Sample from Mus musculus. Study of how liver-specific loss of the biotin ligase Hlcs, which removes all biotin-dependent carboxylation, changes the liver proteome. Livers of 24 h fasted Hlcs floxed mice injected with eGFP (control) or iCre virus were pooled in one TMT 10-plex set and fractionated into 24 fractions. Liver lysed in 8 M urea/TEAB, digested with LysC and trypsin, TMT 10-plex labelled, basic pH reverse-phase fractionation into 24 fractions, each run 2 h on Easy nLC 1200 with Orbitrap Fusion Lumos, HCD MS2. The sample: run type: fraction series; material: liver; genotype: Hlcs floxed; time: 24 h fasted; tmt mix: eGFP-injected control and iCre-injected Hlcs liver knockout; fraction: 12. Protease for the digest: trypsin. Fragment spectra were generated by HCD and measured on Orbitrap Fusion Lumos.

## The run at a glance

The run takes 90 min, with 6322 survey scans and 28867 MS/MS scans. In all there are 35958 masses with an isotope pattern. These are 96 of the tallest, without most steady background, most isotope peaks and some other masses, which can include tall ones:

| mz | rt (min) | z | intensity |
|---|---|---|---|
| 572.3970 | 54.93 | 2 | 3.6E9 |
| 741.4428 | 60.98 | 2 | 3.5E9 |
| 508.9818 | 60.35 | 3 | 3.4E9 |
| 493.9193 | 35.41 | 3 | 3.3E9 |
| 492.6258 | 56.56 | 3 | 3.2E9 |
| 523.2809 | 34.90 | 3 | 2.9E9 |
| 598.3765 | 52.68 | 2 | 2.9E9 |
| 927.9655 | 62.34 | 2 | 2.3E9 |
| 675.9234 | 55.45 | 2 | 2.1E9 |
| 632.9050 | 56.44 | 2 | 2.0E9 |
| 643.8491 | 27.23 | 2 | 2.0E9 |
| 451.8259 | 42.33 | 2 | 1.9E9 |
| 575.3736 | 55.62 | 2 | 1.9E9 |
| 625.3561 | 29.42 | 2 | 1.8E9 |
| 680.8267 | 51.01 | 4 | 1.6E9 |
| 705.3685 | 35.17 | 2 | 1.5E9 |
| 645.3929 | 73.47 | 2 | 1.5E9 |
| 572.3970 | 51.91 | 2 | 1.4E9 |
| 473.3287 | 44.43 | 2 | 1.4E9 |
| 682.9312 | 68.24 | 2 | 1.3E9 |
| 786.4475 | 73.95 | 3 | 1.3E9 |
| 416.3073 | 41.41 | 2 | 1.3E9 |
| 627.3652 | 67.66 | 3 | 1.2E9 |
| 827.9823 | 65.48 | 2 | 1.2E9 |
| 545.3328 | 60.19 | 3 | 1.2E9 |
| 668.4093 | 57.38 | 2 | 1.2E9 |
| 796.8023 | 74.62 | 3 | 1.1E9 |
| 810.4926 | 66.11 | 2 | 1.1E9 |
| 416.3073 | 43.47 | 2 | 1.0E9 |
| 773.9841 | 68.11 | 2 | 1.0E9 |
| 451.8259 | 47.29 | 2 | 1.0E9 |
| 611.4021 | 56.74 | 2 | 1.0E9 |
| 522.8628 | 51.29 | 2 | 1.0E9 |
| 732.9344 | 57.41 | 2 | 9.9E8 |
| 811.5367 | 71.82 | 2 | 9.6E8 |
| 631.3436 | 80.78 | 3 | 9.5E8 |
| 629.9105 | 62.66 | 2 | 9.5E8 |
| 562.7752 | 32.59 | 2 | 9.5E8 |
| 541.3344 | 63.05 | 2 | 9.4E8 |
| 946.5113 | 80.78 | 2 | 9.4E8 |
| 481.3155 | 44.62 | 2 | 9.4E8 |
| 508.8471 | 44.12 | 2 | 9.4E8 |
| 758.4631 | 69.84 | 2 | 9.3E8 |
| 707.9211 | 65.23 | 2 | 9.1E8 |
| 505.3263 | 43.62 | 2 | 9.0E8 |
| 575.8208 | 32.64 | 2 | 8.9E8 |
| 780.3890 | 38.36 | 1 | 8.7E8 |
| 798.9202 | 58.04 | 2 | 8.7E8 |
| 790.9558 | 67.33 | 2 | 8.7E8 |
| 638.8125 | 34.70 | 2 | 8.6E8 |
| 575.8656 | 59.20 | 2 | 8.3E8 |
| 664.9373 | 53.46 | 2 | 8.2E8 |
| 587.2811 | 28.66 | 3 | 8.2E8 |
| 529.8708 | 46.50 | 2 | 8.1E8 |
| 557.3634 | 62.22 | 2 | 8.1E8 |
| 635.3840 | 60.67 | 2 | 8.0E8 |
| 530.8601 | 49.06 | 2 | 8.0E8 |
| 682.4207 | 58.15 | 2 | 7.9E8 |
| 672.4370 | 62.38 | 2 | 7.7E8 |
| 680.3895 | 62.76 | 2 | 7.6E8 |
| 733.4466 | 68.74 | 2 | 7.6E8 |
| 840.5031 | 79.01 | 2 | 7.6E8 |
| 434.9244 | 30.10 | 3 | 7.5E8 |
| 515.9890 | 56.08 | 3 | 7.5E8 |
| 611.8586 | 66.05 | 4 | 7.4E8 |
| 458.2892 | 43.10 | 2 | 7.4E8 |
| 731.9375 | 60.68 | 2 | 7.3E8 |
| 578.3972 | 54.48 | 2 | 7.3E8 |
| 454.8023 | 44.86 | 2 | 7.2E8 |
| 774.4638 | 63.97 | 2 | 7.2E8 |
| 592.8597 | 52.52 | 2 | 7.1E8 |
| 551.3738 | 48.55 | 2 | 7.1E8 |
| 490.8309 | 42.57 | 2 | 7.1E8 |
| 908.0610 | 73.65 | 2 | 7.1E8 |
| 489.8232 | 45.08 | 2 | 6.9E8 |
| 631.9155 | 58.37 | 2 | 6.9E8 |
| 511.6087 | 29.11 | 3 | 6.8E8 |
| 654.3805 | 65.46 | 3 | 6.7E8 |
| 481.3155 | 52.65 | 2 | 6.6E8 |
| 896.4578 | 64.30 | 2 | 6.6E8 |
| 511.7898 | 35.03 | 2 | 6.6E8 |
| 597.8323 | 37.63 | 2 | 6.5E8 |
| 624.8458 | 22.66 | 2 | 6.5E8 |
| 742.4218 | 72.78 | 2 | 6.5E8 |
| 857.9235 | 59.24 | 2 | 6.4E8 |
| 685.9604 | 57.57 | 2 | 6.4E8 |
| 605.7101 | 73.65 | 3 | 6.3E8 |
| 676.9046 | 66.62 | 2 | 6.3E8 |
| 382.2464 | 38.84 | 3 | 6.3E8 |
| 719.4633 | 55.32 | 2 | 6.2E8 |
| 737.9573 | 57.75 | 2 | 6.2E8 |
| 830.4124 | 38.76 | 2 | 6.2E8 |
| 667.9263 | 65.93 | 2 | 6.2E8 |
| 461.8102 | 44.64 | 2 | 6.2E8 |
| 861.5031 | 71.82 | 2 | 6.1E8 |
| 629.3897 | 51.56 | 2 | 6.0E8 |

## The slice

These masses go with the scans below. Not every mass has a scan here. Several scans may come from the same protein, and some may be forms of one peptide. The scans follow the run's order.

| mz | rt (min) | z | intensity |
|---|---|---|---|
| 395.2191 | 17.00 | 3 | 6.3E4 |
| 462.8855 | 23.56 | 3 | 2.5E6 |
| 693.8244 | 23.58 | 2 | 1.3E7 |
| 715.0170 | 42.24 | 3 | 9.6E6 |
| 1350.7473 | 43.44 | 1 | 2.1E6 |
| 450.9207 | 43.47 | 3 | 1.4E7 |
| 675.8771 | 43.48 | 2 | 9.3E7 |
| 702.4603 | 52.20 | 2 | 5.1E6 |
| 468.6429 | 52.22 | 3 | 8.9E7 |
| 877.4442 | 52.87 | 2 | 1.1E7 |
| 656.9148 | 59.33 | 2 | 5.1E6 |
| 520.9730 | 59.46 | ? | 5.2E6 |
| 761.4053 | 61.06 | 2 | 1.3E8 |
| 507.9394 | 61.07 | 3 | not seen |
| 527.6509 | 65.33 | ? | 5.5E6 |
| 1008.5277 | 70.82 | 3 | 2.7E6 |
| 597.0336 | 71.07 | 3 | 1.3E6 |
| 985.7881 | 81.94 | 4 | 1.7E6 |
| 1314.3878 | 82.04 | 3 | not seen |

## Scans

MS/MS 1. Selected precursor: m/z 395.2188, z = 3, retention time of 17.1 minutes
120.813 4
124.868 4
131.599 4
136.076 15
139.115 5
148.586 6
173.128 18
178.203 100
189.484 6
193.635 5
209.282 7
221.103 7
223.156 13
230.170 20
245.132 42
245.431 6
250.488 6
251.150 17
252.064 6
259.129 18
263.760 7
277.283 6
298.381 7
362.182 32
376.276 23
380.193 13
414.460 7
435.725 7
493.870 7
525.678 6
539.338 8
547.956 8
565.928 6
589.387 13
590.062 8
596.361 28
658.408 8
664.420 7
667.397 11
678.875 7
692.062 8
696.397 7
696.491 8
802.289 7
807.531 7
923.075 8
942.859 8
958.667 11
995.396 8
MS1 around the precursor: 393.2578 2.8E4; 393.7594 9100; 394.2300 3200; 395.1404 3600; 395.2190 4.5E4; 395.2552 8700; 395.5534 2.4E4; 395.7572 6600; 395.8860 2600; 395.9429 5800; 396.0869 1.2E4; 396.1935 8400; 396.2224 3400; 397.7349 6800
Possible sequences:
1. HLEHAGYK[+229.1629] (0.99)
From: Phosphomannomutase 2 (Pmm2, Q9Z2M7)
Peaks accounted for: imm. Y = 136.076, a2 = 223.156, tag ion = 230.170, b2 = 251.150, b4++ = 259.129, b3-H2O = 362.182, y1 = 376.276, b3 = 380.193, y2 = 539.338, y3 = 596.361, y4 = 667.397

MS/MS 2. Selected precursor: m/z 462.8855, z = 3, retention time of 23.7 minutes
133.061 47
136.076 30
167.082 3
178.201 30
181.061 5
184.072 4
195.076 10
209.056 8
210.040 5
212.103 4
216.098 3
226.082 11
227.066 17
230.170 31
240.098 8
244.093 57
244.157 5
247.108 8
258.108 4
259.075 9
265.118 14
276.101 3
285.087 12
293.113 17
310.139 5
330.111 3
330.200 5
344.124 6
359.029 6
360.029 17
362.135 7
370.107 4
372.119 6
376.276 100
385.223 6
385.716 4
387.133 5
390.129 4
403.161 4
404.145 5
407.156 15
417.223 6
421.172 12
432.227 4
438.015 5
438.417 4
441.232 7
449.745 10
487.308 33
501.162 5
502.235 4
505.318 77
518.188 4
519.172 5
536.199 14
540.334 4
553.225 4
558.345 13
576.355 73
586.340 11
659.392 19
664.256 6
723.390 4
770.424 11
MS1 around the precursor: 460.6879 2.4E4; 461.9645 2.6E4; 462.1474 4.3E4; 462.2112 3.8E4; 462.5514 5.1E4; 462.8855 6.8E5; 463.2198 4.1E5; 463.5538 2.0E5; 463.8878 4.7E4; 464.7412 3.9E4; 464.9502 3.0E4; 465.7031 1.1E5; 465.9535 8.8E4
Possible sequences:
1. DQYEQM[+15.9949]AEK[+229.1629] (0.99)
From: Keratin, type I cytoskeletal 16 (KRT16, P08779, Homo sapiens) (or a close relative), a common contaminant
Peaks accounted for: imm. Y = 136.076, a2 = 216.098, b2-H2O = 226.082, b2-NH3 = 227.066, tag ion = 230.170, int EQ-H2O = 240.098, b2 = 244.093, y2-H2O++ = 244.157, int EQ = 258.108, int YE-CO = 265.118, int QM[+15.9949] = 276.101, int YE = 293.113, y1 = 376.276, b3-NH3 = 390.129, int QYE-H2O = 403.161, b3 = 407.156, y5-H2O++ = 417.223, int QYE = 421.172, y2-H2O = 487.308, y2 = 505.318, b4-H2O = 518.188, b4-NH3 = 519.172, b4 = 536.199, y3-H2O = 558.345, y3 = 576.355, y4-CH4SO = 659.392, b5 = 664.256, y4 = 723.390

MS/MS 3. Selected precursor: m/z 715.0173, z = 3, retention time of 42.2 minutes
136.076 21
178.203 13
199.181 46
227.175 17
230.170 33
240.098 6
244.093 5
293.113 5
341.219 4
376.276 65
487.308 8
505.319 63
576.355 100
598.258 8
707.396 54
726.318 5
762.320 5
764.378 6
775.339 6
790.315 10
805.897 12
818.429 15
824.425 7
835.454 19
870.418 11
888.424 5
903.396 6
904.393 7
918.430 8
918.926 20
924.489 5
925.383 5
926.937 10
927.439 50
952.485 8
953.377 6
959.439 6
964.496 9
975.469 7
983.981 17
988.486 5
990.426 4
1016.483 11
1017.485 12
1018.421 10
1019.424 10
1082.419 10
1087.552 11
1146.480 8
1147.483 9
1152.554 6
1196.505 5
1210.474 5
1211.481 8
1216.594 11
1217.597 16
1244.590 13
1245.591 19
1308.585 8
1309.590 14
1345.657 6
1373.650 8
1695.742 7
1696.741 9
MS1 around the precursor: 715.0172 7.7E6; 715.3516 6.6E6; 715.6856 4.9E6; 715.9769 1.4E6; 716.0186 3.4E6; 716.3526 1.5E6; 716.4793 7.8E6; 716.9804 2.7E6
Compared with scan 2, the neutral mass is about 756.40 Da heavier. The peaks in common include scan 2's y1, y2 and y3.
Possible sequences:
1. ILNEM[+15.9949]RDQYEQMAEK[+229.1629] (0.99)
From: Keratin, type I cytoskeletal 16 (KRT16, P08779, Homo sapiens) (or a close relative), a common contaminant
Peaks accounted for: imm. Y = 136.076, a2 = 199.181, b2 = 227.175, tag ion = 230.170, int NE = 244.093, int YE = 293.113, b3 = 341.219, y1 = 376.276, y2-H2O = 487.308, y2 = 505.319, y3 = 576.355, y4 = 707.396, b12-H2O++ = 775.339, y5-NH3 = 818.429, b7-CH4SO = 824.425, y5 = 835.454, b7-H2O = 870.418, b7 = 888.424, b8-CH4SO = 952.485, y6 = 964.496, a8 = 988.486, b8 = 1016.483, b8 isotope = 1017.485, b10-CH4SO = 1244.590, b10-CH4SO isotope = 1245.591, b10 = 1308.585

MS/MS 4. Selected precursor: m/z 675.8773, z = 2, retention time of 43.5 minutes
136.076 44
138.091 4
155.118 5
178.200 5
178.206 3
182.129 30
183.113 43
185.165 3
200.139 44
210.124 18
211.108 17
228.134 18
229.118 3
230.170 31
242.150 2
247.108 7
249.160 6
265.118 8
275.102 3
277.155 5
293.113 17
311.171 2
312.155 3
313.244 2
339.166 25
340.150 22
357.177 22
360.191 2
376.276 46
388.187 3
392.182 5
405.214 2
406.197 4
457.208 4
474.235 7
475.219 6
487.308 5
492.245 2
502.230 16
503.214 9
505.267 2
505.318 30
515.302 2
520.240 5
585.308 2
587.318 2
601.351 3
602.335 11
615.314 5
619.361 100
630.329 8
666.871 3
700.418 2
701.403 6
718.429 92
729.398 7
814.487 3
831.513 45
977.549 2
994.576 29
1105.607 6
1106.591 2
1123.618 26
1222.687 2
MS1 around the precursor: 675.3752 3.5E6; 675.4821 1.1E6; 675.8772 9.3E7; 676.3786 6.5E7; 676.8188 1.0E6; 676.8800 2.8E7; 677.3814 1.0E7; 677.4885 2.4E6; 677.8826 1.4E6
Possible sequences:
1. QVEYLVNEK[+229.1629] (0.99)
From: Aspartate aminotransferase, cytoplasmic (Got1, P05201)
Peaks accounted for: imm. Y = 136.076, a2 = 200.139, b2-H2O = 210.124, b2-NH3 = 211.108, b2 = 228.134, int VE = 229.118, tag ion = 230.170, int YL-CO = 249.160, int EY-CO = 265.118, int EY-H2O = 275.102, int YL = 277.155, int EY = 293.113, b3-H2O = 339.166, b3-NH3 = 340.150, b3 = 357.177, y1 = 376.276, int EYL-H2O = 388.187, int VEY = 392.182, int EYL = 406.197, y2-H2O = 487.308, a4 = 492.245, b4-H2O = 502.230, b4-NH3 = 503.214, int VEYL = 505.267, y2 = 505.318, b4 = 520.240, y3-H2O = 601.351, y3-NH3 = 602.335, b5-H2O = 615.314, y3 = 619.361, parent-H2O++ = 666.871, y4-H2O = 700.418, y4-NH3 = 701.403, y4 = 718.429, y5-NH3 = 814.487, y5 = 831.513, y6-NH3 = 977.549, y6 = 994.576, y7-H2O = 1105.607, y7-NH3 = 1106.591, y7 = 1123.618, y8 = 1222.687

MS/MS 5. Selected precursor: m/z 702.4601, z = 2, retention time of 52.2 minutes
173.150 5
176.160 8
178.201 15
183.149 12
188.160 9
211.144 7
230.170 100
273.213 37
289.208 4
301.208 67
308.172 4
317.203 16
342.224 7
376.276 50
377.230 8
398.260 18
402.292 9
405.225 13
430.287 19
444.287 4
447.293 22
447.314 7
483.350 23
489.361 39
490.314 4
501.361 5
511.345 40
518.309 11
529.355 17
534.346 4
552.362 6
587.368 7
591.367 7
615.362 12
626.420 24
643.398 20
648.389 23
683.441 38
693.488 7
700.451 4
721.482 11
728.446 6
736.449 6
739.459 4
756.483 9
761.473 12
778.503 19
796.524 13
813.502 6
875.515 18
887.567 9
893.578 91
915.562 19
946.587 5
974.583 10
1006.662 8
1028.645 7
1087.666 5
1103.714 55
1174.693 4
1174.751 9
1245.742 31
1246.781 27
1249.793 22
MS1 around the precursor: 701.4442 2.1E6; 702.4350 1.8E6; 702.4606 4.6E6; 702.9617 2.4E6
Possible sequences:
1. [+229.1629]-APLPLGHIK[+229.1629] (0.99)
From: Leukotriene A-4 hydrolase (Lta4h, P24527)
Peaks accounted for: int PL-CO = 183.149, int PL = 211.144, tag ion = 230.170, a1 = 273.213, b1 = 301.208, int LGH = 308.172, y4++ = 342.224, y1 = 376.276, b2 = 398.260, int PLGH = 405.225, y6++ = 447.293, a3 = 483.350, y2 = 489.361, b3 = 511.345, int PLGHI = 518.309, y8++ = 552.362, int PLPLGH = 615.362, y3 = 626.420, y4 = 683.441, a5 = 693.488, b5 = 721.482, b6 = 778.503, y5 = 796.524, a7 = 887.567, y6 = 893.578, b7 = 915.562, y7 = 1006.662, b8 = 1028.645, y8 = 1103.714

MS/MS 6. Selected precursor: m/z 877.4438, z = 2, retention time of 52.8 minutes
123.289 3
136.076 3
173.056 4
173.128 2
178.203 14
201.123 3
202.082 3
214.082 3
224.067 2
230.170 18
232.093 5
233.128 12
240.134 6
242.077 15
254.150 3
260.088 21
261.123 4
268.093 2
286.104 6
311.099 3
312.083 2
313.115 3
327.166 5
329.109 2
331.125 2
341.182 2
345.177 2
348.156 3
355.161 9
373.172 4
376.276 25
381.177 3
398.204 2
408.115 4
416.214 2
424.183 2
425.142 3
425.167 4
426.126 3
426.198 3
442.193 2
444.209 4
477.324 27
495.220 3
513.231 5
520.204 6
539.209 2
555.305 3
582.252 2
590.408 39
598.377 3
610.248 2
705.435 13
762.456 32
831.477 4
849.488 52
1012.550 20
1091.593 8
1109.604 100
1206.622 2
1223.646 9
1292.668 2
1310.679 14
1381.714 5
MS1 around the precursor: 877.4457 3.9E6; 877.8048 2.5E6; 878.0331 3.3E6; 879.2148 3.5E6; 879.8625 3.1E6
Possible sequences:
1. DGSLASNPYSGDLTK[+229.1629] (0.99)
From: Ubiquitin-associated protein 2-like (Ubap2l, Q80X50)
Peaks accounted for: imm. Y = 136.076, b2 = 173.056, int SL-CO = 173.128, int SL = 201.123, int SN = 202.082, tag ion = 230.170, a3 = 232.093, int PY-CO = 233.128, b3-H2O = 242.077, b3 = 260.088, int PY = 261.123, a4 = 345.177, int PYS = 348.156, b4-H2O = 355.161, b4 = 373.172, y1 = 376.276, a5 = 416.214, b5-H2O = 426.198, b5 = 444.209, y2 = 477.324, b6-H2O = 513.231, int PYSGD = 520.204, y8++ = 555.305, y3 = 590.408, y4 = 705.435, y5 = 762.456, y6-H2O = 831.477, y6 = 849.488, y7 = 1012.550, y8-H2O = 1091.593, y8 = 1109.604, y9-NH3 = 1206.622, y9 = 1223.646, y10-H2O = 1292.668, y10 = 1310.679, y11 = 1381.714

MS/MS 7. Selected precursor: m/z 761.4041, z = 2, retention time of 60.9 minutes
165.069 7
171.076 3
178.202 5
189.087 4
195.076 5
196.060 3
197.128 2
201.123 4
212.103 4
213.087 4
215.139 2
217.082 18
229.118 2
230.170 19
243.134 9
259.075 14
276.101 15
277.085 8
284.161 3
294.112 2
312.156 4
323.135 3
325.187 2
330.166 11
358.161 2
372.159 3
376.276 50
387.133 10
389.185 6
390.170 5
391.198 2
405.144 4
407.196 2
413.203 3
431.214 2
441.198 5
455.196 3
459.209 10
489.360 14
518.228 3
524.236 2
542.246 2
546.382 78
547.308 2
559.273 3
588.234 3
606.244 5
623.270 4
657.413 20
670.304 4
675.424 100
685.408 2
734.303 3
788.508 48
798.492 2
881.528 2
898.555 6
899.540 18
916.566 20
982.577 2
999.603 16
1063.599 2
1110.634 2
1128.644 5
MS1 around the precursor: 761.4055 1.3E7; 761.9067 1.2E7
Possible sequences:
1. TDLEM[+15.9949]QIEGLK[+229.1629] (0.99)
From: Keratin, type I cytoskeletal 16 (KRT16, P08779, Homo sapiens) (or a close relative), a common contaminant
Peaks accounted for: a2 = 189.087, int DL-CO = 201.123, int LE-CO = 215.139, b2 = 217.082, int DL = 229.118, tag ion = 230.170, int LE = 243.134, int EM[+15.9949]-H2O = 259.075, int M[+15.9949]Q = 276.101, int EM[+15.9949] = 277.085, b3-H2O = 312.156, b3 = 330.166, int DLE = 358.161, int LEM[+15.9949]-H2O = 372.159, y1 = 376.276, int EM[+15.9949]Q-H2O = 387.133, int M[+15.9949]QI = 389.185, int LEM[+15.9949] = 390.170, int EM[+15.9949]Q = 405.144, a4 = 431.214, b4-H2O = 441.198, b4 = 459.209, y2 = 489.360, int LEM[+15.9949]Q = 518.228, b5-CH4SO = 542.246, y3 = 546.382, b5-H2O = 588.234, b5 = 606.244, y4-H2O = 657.413, b6-CH4SO = 670.304, y4 = 675.424, b6 = 734.303, y5 = 788.508, y6-H2O = 898.555, y6-NH3 = 899.540, y6 = 916.566, y7-CH4SO = 999.603, y7 = 1063.599, y8-CH4SO = 1128.644

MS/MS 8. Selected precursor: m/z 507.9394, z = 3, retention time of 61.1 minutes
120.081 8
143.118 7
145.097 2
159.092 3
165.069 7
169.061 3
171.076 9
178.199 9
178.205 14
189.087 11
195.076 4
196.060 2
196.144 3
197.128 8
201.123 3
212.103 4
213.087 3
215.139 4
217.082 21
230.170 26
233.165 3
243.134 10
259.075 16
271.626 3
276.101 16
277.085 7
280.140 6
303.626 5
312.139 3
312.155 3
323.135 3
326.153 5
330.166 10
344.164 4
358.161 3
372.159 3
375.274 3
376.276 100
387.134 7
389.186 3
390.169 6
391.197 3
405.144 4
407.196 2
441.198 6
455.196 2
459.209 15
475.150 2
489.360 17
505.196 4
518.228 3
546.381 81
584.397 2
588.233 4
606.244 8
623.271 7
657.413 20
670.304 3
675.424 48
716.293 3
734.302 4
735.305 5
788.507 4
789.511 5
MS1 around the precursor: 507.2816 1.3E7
Same neutral mass as scan 7, in a different charge state and at about the same time. The peaks in common include that scan's b4, b5, b6, y1, y2, y3, y4 and y5.
Possible sequences:
1. TDLEM[+15.9949]QIEGLK[+229.1629] (0.99)
From: Keratin, type I cytoskeletal 16 (KRT16, P08779, Homo sapiens) (or a close relative), a common contaminant
Peaks accounted for: a2 = 189.087, int LE-CO = 215.139, b2 = 217.082, tag ion = 230.170, int LE = 243.134, int EM[+15.9949]-H2O = 259.075, int M[+15.9949]Q = 276.101, int EM[+15.9949] = 277.085, b3-H2O = 312.155, b3 = 330.166, int DLE = 358.161, int LEM[+15.9949]-H2O = 372.159, y1 = 376.276, int EM[+15.9949]Q-H2O = 387.134, int M[+15.9949]QI = 389.186, int LEM[+15.9949] = 390.169, int EM[+15.9949]Q = 405.144, b4-H2O = 441.198, b4 = 459.209, y2 = 489.360, int DLEM[+15.9949] = 505.196, int LEM[+15.9949]Q = 518.228, y3 = 546.381, b5-H2O = 588.233, b5 = 606.244, y4-H2O = 657.413, b6-CH4SO = 670.304, y4 = 675.424, b6-H2O = 716.293, b6 = 734.302, y5 = 788.507

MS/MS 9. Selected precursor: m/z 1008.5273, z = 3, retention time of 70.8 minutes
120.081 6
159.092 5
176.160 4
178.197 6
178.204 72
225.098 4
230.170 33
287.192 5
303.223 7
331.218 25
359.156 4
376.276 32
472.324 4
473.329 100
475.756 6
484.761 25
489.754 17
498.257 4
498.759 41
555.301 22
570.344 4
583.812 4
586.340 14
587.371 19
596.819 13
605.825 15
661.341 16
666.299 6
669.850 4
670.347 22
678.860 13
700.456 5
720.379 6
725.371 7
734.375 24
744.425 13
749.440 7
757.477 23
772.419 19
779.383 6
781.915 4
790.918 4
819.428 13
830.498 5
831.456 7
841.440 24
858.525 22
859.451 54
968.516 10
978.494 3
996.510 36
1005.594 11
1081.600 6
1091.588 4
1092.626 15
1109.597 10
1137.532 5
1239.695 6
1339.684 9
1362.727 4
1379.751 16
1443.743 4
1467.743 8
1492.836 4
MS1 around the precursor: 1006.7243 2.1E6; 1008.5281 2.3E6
Possible sequences:
1. [+229.1629]-TPGTWSHITEQIGM[+15.9949]FSFTGLNPK[+229.1629] (0.99)
From: Aspartate aminotransferase, cytoplasmic (Got1, P05201)
Peaks accounted for: imm. F = 120.081, imm. W = 159.092, int SH = 225.098, tag ion = 230.170, a1 = 303.223, b1 = 331.218, int TEQ = 359.156, y1 = 376.276, y2 = 473.329, b7-H2O++ = 489.754, b7++ = 498.759, b8++ = 555.301, y3-NH3 = 570.344, b4 = 586.340, y3 = 587.371, b9-H2O++ = 596.819, b9++ = 605.825, b10-H2O++ = 661.341, int PGTWSH = 666.299, b10++ = 670.347, y4 = 700.456, b11-H2O++ = 725.371, b11++ = 734.375, a5 = 744.425, y5 = 757.477, b5 = 772.419, b12-H2O++ = 781.915, b12++ = 790.918, b13++ = 819.428, a6 = 831.456, b6-H2O = 841.440, y6 = 858.525, b6 = 859.451, a7 = 968.516, b7-H2O = 978.494, b7 = 996.510, y7 = 1005.594, a8 = 1081.600, b8-H2O = 1091.588, y8 = 1092.626, b8 = 1109.597, y9 = 1239.695, b10 = 1339.684, y11-CH4SO = 1379.751, y11 = 1443.743, b11 = 1467.743, y12-CH4SO = 1492.836

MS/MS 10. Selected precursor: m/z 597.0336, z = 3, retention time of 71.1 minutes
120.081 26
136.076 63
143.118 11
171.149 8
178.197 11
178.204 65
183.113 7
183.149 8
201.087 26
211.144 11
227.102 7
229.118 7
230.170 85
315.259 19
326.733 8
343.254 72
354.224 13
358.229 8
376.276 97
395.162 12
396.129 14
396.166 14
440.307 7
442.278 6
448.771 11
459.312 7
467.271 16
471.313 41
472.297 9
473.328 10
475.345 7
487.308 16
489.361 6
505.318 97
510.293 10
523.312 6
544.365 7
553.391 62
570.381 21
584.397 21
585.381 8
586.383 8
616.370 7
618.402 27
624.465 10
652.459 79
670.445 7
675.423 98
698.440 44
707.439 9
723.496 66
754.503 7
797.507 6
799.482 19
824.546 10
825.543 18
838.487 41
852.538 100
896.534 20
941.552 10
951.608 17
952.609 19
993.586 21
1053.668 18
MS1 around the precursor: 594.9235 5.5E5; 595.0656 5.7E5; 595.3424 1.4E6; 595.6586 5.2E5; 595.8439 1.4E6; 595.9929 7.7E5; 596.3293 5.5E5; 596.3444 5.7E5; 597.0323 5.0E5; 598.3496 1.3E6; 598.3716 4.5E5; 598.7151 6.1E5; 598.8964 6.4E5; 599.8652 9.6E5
Possible sequences:
1. [+229.1629]-IPLVAEVYGIEK[+229.1629] (0.99)
From: Neutral alpha-glucosidase C (Ganc, Q8BVW0)
Peaks accounted for: imm. Y = 136.076, int PL-CO = 183.149, int AE = 201.087, int PL = 211.144, int EV = 229.118, tag ion = 230.170, a1 = 315.259, b1 = 343.254, y1 = 376.276, b2 = 440.307, y2-H2O = 487.308, y2 = 505.318, int PLVAE = 510.293, b3 = 553.391, y3 = 618.402, a4 = 624.465, b4 = 652.459, y4 = 675.423, b5 = 723.496, a6 = 824.546, y5 = 838.487, b6 = 852.538, b7 = 951.608, b7 isotope = 952.609

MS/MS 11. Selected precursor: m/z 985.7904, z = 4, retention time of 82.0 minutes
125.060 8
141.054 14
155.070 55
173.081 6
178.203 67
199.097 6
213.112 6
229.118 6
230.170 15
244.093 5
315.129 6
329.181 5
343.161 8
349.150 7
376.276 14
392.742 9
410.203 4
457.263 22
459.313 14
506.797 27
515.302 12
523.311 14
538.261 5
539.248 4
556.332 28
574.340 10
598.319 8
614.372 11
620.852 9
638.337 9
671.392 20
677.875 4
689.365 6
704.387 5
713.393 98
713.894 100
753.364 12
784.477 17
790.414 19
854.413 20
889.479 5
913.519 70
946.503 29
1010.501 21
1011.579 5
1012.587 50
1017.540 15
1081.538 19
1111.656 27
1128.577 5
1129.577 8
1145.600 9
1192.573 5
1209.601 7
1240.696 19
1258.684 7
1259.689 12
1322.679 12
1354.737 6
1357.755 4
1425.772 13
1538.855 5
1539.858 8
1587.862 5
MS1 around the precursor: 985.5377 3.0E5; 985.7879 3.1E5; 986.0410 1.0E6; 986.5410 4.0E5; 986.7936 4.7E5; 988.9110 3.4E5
Possible sequences:
1. [+229.1629]-GLDVGLEVVENALLALQGPTATQVLQAGVTDDM[+15.9949]K[+229.1629] (0.99)
From: Aminomethyltransferase, mitochondrial (Amt, Q8CFA2)
Peaks accounted for: tag ion = 230.170, int ENA = 315.129, int TQV = 329.181, int VEN = 343.161, y1 = 376.276, y2-CH4SO = 459.313, b3 = 515.302, y2 = 523.311, y3-CH4SO = 574.340, int PTATQV = 598.319, b4 = 614.372, y3 = 638.337, b5 = 671.392, y4-CH4SO = 689.365, y4 = 753.364, b6 = 784.477, y5-CH4SO = 790.414, y5 = 854.413, y6-CH4SO = 889.479, b7 = 913.519, y7-CH4SO = 946.503, y7 = 1010.501, b8 = 1012.587, y8-CH4SO = 1017.540, y8 = 1081.538, b9 = 1111.656, y9-CH4SO = 1145.600, y9-NH3 = 1192.573, y9 = 1209.601, b10 = 1240.696, y10-CH4SO = 1258.684, y10 = 1322.679, b11 = 1354.737, y11-CH4SO = 1357.755, b12 = 1425.772, b13 = 1538.855, b13 isotope = 1539.858

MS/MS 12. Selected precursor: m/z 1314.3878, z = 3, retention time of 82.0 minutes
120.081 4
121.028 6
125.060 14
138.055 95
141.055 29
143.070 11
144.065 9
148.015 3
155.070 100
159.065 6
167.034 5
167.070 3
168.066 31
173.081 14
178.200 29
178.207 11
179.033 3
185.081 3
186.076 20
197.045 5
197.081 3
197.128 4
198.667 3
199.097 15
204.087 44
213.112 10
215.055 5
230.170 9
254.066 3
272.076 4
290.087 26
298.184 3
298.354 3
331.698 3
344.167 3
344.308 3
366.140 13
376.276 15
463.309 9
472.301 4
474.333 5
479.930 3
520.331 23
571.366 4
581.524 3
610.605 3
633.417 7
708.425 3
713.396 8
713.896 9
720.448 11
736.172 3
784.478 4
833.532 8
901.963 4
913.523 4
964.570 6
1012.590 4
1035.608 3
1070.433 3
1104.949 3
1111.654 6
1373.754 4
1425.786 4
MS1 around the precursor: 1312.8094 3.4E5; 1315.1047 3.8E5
Possible sequences:
1. [+229.1629]-GLDVGLEVVENALLALQGPTATQVLQAGVTDDM[+15.9949]K[+229.1629] as its M+1 isotope (0.60)
From: Aminomethyltransferase, mitochondrial (Amt, Q8CFA2), if the peptide is right
Peaks accounted for: tag ion = 230.170, y1 = 376.276, b6 = 784.478, b7 = 913.523, b8 = 1012.590, b9 = 1111.654, b12 = 1425.786

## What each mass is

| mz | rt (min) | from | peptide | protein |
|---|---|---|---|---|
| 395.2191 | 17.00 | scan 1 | HLEHAGYK[+229.1629] | Pmm2 |
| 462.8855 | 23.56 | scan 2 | DQYEQM[+15.9949]AEK[+229.1629] | KRT16 of Homo sapiens (or a close relative), a contaminant |
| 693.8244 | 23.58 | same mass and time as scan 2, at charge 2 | DQYEQM[+15.9949]AEK[+229.1629] | KRT16 of Homo sapiens (or a close relative), a contaminant |
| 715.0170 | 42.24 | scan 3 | ILNEM[+15.9949]RDQYEQMAEK[+229.1629] | KRT16 of Homo sapiens (or a close relative), a contaminant |
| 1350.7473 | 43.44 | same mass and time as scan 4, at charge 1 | QVEYLVNEK[+229.1629] | Got1 |
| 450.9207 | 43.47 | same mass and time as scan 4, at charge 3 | QVEYLVNEK[+229.1629] | Got1 |
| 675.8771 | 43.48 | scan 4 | QVEYLVNEK[+229.1629] | Got1 |
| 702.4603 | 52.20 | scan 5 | [+229.1629]-APLPLGHIK[+229.1629] | Lta4h |
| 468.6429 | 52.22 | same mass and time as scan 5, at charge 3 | [+229.1629]-APLPLGHIK[+229.1629] | Lta4h |
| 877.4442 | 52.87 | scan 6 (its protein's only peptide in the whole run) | DGSLASNPYSGDLTK[+229.1629] | Ubap2l (rests on one peptide) |
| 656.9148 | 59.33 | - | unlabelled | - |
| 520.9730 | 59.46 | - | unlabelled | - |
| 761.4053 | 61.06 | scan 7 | TDLEM[+15.9949]QIEGLK[+229.1629] | KRT16 of Homo sapiens (or a close relative), a contaminant |
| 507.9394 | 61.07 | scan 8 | TDLEM[+15.9949]QIEGLK[+229.1629] | KRT16 of Homo sapiens (or a close relative), a contaminant |
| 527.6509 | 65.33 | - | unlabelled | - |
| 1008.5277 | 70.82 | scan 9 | [+229.1629]-TPGTWSHITEQIGM[+15.9949]FSFTGLNPK[+229.1629] | Got1 |
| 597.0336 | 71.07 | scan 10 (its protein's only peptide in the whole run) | [+229.1629]-IPLVAEVYGIEK[+229.1629] | Ganc (rests on one peptide) |
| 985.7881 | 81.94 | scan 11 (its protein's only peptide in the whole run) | [+229.1629]-GLDVGLEVVENALLALQGPTATQVLQAGVTDDM[+15.9949]K[+229.1629] | Amt (rests on one peptide) |
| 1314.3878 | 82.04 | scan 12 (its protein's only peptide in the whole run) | [+229.1629]-GLDVGLEVVENALLALQGPTATQVLQAGVTDDM[+15.9949]K[+229.1629] as its M+1 isotope (uncertain) | Amt, if the peptide is right (rests on one peptide) |

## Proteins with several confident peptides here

- Scans 2, 3, 7 and 8: 3 peptides of Keratin, type I cytoskeletal 16 (KRT16, P08779, Homo sapiens), a common contaminant. These scans cover residues 235-245 and 285-299 of its 473 residues.
- Scans 4 and 9: 2 peptides of Aspartate aminotransferase, cytoplasmic (Got1, P05201). These scans cover residues 347-378 of its 413 residues.